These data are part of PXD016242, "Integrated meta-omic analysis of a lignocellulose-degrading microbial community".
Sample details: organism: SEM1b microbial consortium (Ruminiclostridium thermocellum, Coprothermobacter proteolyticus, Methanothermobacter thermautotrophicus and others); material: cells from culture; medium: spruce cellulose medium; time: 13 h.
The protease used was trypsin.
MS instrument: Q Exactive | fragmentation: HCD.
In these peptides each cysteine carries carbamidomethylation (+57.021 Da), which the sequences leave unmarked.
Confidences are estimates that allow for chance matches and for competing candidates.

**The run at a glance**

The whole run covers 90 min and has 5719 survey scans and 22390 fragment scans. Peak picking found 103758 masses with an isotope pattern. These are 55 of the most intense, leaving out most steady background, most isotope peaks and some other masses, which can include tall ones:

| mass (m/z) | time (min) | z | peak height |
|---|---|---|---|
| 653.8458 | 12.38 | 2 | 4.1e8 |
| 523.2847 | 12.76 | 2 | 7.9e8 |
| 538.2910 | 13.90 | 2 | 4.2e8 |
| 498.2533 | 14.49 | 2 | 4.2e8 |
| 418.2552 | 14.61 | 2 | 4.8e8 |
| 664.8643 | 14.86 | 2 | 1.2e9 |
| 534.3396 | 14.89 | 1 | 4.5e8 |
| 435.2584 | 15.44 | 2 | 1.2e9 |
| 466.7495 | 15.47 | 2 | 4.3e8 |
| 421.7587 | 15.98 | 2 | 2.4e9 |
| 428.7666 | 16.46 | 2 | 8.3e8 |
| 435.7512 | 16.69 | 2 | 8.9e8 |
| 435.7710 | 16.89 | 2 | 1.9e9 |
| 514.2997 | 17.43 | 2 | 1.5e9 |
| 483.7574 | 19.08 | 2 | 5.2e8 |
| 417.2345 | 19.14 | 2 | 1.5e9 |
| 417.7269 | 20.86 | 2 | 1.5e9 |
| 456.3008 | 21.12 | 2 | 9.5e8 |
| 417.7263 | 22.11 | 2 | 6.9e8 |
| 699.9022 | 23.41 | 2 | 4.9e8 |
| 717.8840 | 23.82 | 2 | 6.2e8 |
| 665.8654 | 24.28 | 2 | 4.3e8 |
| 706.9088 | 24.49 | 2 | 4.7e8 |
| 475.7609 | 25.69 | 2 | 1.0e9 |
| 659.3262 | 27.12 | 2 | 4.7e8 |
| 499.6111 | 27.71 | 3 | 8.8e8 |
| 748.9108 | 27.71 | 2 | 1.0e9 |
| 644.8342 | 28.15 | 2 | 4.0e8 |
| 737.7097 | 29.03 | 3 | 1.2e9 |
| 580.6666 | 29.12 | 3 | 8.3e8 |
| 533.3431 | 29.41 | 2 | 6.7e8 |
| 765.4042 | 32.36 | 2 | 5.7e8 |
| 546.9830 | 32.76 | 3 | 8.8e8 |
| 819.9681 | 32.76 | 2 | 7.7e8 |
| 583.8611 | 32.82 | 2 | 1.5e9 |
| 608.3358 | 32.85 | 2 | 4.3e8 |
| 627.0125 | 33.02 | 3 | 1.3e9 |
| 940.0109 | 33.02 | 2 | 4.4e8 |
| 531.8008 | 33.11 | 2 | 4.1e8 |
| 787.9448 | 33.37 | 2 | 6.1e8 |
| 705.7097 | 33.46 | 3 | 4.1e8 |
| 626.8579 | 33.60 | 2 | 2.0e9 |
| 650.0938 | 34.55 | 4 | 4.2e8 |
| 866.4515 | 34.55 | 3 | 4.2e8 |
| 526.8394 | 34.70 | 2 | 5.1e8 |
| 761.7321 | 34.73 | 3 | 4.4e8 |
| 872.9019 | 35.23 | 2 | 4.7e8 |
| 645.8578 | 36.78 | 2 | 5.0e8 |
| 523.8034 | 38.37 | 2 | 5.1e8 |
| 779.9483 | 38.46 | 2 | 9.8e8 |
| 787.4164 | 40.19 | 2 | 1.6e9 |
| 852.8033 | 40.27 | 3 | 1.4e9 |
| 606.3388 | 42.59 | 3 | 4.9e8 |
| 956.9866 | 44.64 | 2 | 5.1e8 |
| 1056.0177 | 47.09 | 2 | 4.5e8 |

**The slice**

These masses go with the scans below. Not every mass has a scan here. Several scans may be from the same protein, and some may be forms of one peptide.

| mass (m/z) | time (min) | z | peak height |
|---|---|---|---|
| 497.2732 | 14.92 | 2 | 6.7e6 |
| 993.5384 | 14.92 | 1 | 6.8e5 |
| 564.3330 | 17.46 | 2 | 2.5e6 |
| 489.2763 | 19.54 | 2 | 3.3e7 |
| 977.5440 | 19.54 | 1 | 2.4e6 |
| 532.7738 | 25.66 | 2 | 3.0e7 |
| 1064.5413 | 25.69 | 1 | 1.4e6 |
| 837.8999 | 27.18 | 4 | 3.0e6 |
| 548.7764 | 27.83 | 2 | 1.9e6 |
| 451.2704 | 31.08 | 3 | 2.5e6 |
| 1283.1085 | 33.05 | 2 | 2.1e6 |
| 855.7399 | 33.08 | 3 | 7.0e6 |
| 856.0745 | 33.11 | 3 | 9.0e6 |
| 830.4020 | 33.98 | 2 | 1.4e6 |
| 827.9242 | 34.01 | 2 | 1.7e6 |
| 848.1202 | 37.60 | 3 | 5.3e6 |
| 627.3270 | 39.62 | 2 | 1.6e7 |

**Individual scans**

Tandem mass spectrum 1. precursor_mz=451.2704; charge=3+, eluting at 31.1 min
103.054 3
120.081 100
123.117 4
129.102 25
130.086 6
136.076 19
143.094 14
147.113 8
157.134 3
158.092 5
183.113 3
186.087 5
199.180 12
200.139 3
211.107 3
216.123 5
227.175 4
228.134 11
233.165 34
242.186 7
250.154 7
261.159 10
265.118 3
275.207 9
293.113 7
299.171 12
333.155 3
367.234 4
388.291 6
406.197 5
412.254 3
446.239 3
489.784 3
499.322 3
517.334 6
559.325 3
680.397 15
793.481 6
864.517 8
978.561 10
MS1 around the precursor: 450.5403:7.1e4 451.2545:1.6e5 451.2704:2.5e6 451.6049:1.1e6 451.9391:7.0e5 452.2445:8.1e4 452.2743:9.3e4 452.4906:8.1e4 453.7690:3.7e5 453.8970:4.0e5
Assigned peaks:
- y1, 147.113
- y2, 275.207
- y3, 388.291
- y4, 517.334
- y5, 680.397
- y6, 793.481
- y7, 864.517
- y8, 978.561
- y8++, 489.784
- b2, 261.159
- b5, 559.325
- y1-H2O, 129.102
- y1-NH3, 130.086
- y4-H2O, 499.322
- a2, 233.165
- internal NA-CO, 158.092
- internal NA, 186.087
- internal LI-CO, 199.180
- internal IN-CO, 200.139
- internal LI, 227.175
- internal IN, 228.134
- internal LK, 242.186
- internal YE-CO, 265.118
- internal YE, 293.113
- internal INA, 299.171
- internal LYE, 406.197
- internal LINA, 412.254
- imm F, 120.081
- imm Y, 136.076
Top hit: FLINALYELKK (0.99)
Source protein: Glycosyl transferase group 1 (Cthe_2692, A3DIW2, Acetivibrio thermocellus)

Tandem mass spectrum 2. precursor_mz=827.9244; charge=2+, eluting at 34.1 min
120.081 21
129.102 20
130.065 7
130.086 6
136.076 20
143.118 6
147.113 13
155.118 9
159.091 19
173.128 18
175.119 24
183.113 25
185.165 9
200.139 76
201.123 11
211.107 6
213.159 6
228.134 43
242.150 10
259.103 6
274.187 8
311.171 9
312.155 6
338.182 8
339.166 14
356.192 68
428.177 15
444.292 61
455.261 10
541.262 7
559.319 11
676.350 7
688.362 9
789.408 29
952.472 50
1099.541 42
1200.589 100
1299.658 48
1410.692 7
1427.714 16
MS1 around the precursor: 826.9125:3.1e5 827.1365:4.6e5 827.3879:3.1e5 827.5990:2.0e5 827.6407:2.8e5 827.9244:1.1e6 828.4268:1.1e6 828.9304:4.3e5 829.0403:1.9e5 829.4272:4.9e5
Assigned peaks:
- y1, 175.119
- y2, 274.187
- y4, 444.292
- y5, 559.319
- y6, 688.362
- y7, 789.408
- y8, 952.472
- y9, 1099.541
- y10, 1200.589
- y11, 1299.658
- y12, 1427.714
- b2, 228.134
- b3, 356.192
- b4, 455.261
- y12-NH3, 1410.692
- b2-NH3, 211.107
- b3-H2O, 338.182
- b3-NH3, 339.166
- a2, 200.139
- internal VT-CO, 173.128
- internal VT-H2O, 183.113
- internal IV-CO, 185.165
- internal VT, 201.123
- internal IV, 213.159
- internal LQ, 242.150
- imm F, 120.081
- imm Y, 136.076
Top hit: NLQVTFYTEDGIVR (0.99)
Source protein: Oligopeptide transport ATP-binding protein AppD (appD, B5Y897, Coprothermobacter proteolyticus)

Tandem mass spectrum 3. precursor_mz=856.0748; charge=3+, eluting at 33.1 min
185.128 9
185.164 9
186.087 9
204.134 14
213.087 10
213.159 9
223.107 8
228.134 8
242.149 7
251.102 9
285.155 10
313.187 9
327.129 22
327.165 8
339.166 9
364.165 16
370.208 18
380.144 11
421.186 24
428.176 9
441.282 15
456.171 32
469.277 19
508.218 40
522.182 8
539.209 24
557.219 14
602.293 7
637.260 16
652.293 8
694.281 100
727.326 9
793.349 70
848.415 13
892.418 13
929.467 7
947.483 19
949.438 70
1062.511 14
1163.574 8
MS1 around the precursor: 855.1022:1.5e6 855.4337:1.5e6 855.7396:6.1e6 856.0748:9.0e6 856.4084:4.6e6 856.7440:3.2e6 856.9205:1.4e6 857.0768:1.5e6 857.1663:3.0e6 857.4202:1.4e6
Assigned peaks:
- y2, 204.134
- y3, 364.165
- y4, 421.186
- y5, 508.218
- y6, 637.260
- y7, 694.281
- y8, 793.349
- y9, 892.418
- y10, 949.438
- y12, 1163.574
- b2, 185.128
- b3, 313.187
- b4, 370.208
- b5, 469.277
- b8, 848.415
- b9, 947.483
- b9-H2O, 929.467
- a5, 441.282
- internal QG, 186.087
- internal PD, 213.087
- internal SY-CO, 223.107
- internal LQ, 242.149
- internal SY, 251.102
- internal QGV, 285.155
- internal PDN, 327.129
- internal SYE, 380.144
- internal PDNE, 456.171
- internal PDNET, 557.219
Top hit: ALQGVSYEVPDNETLGVVGESGCGK as its M+1 isotope (0.80) / ALQGVSYEVPDN(deam)ETLGVVGESGCGK (0.20)
Source protein: Oligopeptide transport ATP-binding protein AppD (appD, B5Y897, Coprothermobacter proteolyticus)

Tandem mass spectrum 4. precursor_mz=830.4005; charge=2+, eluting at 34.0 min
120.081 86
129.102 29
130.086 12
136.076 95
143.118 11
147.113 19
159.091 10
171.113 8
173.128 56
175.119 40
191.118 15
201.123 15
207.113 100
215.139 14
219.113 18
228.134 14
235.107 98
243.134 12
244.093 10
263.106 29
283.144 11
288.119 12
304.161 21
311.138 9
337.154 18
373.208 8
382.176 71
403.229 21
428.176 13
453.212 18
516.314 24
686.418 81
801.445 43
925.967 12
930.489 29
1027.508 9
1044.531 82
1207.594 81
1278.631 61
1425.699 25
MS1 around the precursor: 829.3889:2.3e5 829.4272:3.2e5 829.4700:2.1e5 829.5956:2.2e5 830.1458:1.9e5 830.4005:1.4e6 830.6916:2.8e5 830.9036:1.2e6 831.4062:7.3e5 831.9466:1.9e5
Assigned peaks:
- y1, 175.119
- y2, 304.161
- y3, 403.229
- y4, 516.314
- y6, 686.418
- y7, 801.445
- y8, 930.489
- y9, 1044.531
- y10, 1207.594
- y11, 1278.631
- y12, 1425.699
- b2, 235.107
- b3, 382.176
- b4, 453.212
- y9-NH3, 1027.508
- a2, 207.113
- internal GL-CO, 143.118
- internal GL, 171.113
- internal FA-CO, 191.118
- internal FA, 219.113
- internal NE, 244.093
- internal YF-CO, 283.144
- internal YF, 311.138
- imm F, 120.081
- imm Y, 136.076
Top hit: AYFAYNEDGLLVER (0.90)
Source protein: Glycosyl transferase group 1 (Cthe_2692, A3DIW2, Acetivibrio thermocellus)

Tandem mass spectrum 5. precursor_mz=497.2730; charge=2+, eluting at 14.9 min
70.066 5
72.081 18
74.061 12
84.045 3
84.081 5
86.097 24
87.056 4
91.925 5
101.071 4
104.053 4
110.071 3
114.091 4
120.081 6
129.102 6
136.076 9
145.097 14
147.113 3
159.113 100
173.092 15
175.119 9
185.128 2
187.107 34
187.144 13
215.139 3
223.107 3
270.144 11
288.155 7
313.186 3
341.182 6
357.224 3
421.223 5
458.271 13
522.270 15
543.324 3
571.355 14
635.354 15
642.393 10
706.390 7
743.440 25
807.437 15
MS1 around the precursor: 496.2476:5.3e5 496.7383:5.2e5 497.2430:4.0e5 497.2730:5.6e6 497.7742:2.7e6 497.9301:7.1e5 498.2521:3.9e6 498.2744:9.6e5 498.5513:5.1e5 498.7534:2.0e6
Assigned peaks:
- y1, 175.119
- y3, 421.223
- y4, 522.270
- y5, 635.354
- y6, 706.390
- y7, 807.437
- b2, 187.107
- b3, 288.155
- y3-CH4SO, 357.224
- y4-CH4SO, 458.271
- y5-CH4SO, 571.355
- y6-CH4SO, 642.393
- y7-CH4SO, 743.440
- b3-H2O, 270.144
- b4-H2O, 341.182
- a2, 159.113
- internal TA-CO, 145.097
- internal TA, 173.092
- internal AL, 185.128
- internal LT-CO, 187.144
- internal LT, 215.139
- imm V, 72.081
- imm T, 74.061
- imm L/I, 86.097
- imm M, 104.053
Top hit: SVTALTVM(ox)R (0.99)
Source protein: Oligopeptide transport ATP-binding protein AppD (appD, B5Y897, Coprothermobacter proteolyticus)

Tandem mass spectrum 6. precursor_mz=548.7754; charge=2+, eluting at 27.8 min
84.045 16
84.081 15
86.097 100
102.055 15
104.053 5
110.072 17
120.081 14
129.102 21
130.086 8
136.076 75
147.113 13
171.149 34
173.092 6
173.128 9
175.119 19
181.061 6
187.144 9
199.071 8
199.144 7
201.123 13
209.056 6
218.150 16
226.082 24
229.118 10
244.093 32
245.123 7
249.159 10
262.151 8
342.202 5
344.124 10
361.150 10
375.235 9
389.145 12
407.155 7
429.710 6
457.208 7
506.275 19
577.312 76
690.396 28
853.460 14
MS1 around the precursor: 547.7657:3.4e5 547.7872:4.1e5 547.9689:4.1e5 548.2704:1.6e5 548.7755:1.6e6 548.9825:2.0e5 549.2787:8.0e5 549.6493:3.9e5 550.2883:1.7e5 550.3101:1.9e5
Assigned peaks:
- y1, 175.119
- y2, 262.151
- y3, 375.235
- y4, 506.275
- y5, 577.312
- y6, 690.396
- y7, 853.460
- b2, 244.093
- b3, 407.155
- y2-NH3, 245.123
- b2-H2O, 226.082
- b3-H2O, 389.145
- a1, 102.055
- internal LS-CO, 173.128
- internal LS, 201.123
- imm E-H2O, 84.045
- imm L/I, 86.097
- imm M, 104.053
- imm Y, 136.076
Top hit: ENYIAMLSR (0.99)
Source protein: Glycosyl transferase group 1 (Cthe_2692, A3DIW2, Acetivibrio thermocellus)

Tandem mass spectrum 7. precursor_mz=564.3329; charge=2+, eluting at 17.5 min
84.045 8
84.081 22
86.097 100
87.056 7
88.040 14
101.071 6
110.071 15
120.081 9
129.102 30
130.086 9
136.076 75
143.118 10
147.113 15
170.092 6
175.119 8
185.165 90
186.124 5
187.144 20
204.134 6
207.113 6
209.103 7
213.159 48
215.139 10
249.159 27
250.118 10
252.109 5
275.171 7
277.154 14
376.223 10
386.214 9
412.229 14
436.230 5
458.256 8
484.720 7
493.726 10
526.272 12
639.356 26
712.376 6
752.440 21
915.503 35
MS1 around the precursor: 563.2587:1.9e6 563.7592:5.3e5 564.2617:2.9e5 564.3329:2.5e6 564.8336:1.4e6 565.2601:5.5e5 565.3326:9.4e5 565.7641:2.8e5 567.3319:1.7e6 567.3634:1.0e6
Assigned peaks:
- y1, 147.113
- y2, 204.134
- y3, 275.171
- y4, 412.229
- y5, 526.272
- y6, 639.356
- y7, 752.440
- y8, 915.503
- y8++, 458.256
- b2, 213.159
- b3, 376.223
- y1-H2O, 129.102
- y1-NH3, 130.086
- y2-H2O, 186.124
- a2, 185.165
- internal HA, 209.103
- internal LY-CO, 249.159
- internal NH, 252.109
- internal LY, 277.154
- internal LNHA, 436.230
- imm K-NH3, 84.081
- imm L/I, 86.097
- imm N, 87.056
- imm H, 110.071
- imm Y, 136.076
Top hit: VLYLLNHAGK (0.99)
Source protein: Glycosyl transferase group 1 (Cthe_2692, A3DIW2, Acetivibrio thermocellus)

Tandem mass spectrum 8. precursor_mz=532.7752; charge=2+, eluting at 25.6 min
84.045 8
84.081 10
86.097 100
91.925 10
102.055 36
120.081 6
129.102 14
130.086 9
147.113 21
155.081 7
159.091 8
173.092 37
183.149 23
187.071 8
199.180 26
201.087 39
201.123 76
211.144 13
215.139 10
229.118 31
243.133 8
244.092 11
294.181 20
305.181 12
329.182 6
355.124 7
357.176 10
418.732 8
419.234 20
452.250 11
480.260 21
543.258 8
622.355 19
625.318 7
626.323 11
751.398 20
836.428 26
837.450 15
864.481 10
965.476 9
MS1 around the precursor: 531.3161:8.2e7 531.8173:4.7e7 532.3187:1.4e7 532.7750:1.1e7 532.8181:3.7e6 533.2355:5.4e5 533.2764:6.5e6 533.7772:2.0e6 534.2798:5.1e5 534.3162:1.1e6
Assigned peaks:
- y1, 147.113
- y2, 294.181
- y3, 480.260
- y7, 836.428
- y8, 965.476
- b2, 229.118
- y1-H2O, 129.102
- y1-NH3, 130.086
- a2, 201.123
- internal EG, 187.071
- internal EI-CO, 215.139
- internal EI, 243.133
- internal EGG, 244.092
- internal GGEI, 357.176
- imm E-H2O, 84.045
- imm K-NH3, 84.081
- imm L/I, 86.097
- imm E, 102.055
- imm F, 120.081
- imm W, 159.091
Top hit: VEGGEIWFK (0.90)
Source protein: Oligopeptide transport ATP-binding protein AppD (appD, B5Y897, Coprothermobacter proteolyticus)

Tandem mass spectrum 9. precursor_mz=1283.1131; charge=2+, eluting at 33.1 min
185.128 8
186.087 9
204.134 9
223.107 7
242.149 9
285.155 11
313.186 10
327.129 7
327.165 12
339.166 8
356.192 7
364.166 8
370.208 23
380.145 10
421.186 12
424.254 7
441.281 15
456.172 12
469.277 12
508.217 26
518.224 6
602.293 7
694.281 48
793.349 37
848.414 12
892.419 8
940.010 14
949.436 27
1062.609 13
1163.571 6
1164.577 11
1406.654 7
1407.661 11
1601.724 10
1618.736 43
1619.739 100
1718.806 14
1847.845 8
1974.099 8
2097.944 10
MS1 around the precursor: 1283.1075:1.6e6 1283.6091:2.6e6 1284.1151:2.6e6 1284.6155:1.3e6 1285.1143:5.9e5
Assigned peaks:
- y2, 204.134
- y3, 364.166
- y4, 421.186
- y5, 508.217
- y7, 694.281
- y8, 793.349
- y9, 892.419
- y10, 949.436
- y12, 1163.571
- y14, 1406.654
- y16, 1618.736
- b2, 185.128
- b3, 313.186
- b4, 370.208
- b5, 469.277
- b8, 848.414
- a5, 441.281
- internal QG, 186.087
- internal LQ, 242.149
- internal QGV, 285.155
- internal PDN, 327.129
- internal SYE, 380.145
- internal PDNE, 456.172
Top hit: ALQGVSYEVPDNETLGVVGESGCGK (0.99)
Source protein: Oligopeptide transport ATP-binding protein AppD (appD, B5Y897, Coprothermobacter proteolyticus)

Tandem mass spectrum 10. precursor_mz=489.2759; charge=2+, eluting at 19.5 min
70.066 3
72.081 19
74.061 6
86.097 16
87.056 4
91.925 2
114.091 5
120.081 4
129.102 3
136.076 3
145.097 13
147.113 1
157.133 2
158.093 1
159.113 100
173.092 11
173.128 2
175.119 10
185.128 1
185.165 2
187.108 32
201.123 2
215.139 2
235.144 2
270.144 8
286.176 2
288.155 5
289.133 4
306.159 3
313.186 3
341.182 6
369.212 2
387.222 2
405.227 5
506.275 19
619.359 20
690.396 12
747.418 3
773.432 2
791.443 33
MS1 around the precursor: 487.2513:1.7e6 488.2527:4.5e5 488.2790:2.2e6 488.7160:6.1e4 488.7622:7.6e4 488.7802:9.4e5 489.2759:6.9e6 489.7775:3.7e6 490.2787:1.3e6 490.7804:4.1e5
Relative to scan 5, the neutral mass is about 15.99 Da lighter. The peaks in common include that scan's b2, b3 and y1. Moved by the same mass: that scan's y3 to 405.227, y4 to 506.275, y5 to 619.359, y6 to 690.396, y7 to 791.443.
Assigned peaks:
- y1, 175.119
- y2, 306.159
- y3, 405.227
- y4, 506.275
- y5, 619.359
- y6, 690.396
- y7, 791.443
- b2, 187.108
- b3, 288.155
- y1-NH3, 158.093
- y2-NH3, 289.133
- y7-H2O, 773.432
- y7-H2O++, 387.222
- b3-H2O, 270.144
- b4-H2O, 341.182
- a2, 159.113
- internal TA-CO, 145.097
- internal AL-CO, 157.133
- internal TA, 173.092
- internal VT-CO, 173.128
- internal AL, 185.128
- internal VT, 201.123
- internal LT, 215.139
- internal TAL, 286.176
- imm V, 72.081
- imm T, 74.061
- imm L/I, 86.097
Top hit: SVTALTVMR (0.99)
Source protein: Oligopeptide transport ATP-binding protein AppD (appD, B5Y897, Coprothermobacter proteolyticus)

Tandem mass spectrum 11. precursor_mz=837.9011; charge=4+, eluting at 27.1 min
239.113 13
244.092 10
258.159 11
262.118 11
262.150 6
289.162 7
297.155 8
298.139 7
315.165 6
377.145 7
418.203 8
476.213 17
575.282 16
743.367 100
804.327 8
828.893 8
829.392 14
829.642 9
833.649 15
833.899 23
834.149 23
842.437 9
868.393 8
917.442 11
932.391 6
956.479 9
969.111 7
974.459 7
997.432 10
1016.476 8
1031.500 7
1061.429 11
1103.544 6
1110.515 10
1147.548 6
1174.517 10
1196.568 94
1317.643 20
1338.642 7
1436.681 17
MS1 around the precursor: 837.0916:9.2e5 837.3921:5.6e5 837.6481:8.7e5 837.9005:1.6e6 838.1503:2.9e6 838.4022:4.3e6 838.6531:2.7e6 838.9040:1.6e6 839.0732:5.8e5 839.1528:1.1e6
Assigned peaks:
- y6, 804.327
- y7, 932.391
- y8, 1061.429
- y9, 1174.517
- b16++, 917.442
- y7-CH4SO, 868.393
- y8-CH4SO, 997.432
- y9-CH4SO, 1110.515
- b25-NH3++, 1436.681
Top hit: VEGGEIWFKDKETGQEINILEQSEEHM(ox)R as its M+1 isotope (0.30) / VEGGEIWFKDKETGQEIN(deam)ILEQSEEHM(ox)R (0.25) / other (0.45)
Source protein: Oligopeptide transport ATP-binding protein AppD (appD, B5Y897, Coprothermobacter proteolyticus), if the peptide is right

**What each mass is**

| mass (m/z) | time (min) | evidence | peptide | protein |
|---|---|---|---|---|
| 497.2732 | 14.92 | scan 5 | SVTALTVM(ox)R | appD |
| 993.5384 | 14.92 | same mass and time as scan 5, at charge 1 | SVTALTVM(ox)R | appD |
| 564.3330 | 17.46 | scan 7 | VLYLLNHAGK | Glycosyl transferase group 1 (A3DIW2) |
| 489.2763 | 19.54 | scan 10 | SVTALTVMR | appD |
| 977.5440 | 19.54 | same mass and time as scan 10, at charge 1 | SVTALTVMR | appD |
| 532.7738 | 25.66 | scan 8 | VEGGEIWFK | appD |
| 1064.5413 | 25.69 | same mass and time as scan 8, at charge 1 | VEGGEIWFK | appD |
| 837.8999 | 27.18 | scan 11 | VEGGEIWFKDKETGQEINILEQSEEHM(ox)R as its M+1 isotope (only a guess) | appD, if the peptide is right |
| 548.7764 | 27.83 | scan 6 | ENYIAMLSR | Glycosyl transferase group 1 (A3DIW2) |
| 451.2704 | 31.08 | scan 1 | FLINALYELKK | Glycosyl transferase group 1 (A3DIW2) |
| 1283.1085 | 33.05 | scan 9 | ALQGVSYEVPDNETLGVVGESGCGK | appD |
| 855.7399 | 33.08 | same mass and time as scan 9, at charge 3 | ALQGVSYEVPDNETLGVVGESGCGK | appD |
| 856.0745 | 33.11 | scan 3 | ALQGVSYEVPDNETLGVVGESGCGK as its M+1 isotope (uncertain) | appD |
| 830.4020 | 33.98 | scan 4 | AYFAYNEDGLLVER | Glycosyl transferase group 1 (A3DIW2) |
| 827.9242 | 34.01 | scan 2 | NLQVTFYTEDGIVR | appD |
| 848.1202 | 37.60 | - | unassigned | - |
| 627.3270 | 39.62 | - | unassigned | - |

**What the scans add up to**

- Scans 1, 4, 6 and 7: 4 peptides of Glycosyl transferase group 1 (Cthe_2692, A3DIW2, Acetivibrio thermocellus). These scans cover residues 4-13, 34-47, 91-99 and 203-213 of its 367 residues.
- Scans 2, 3, 5, 8, 9 and 10: 4 peptides of Oligopeptide transport ATP-binding protein AppD (appD, B5Y897, Coprothermobacter proteolyticus). These scans cover residues 11-58 and 67-75 of its 339 residues. Scan 11 may belong here too.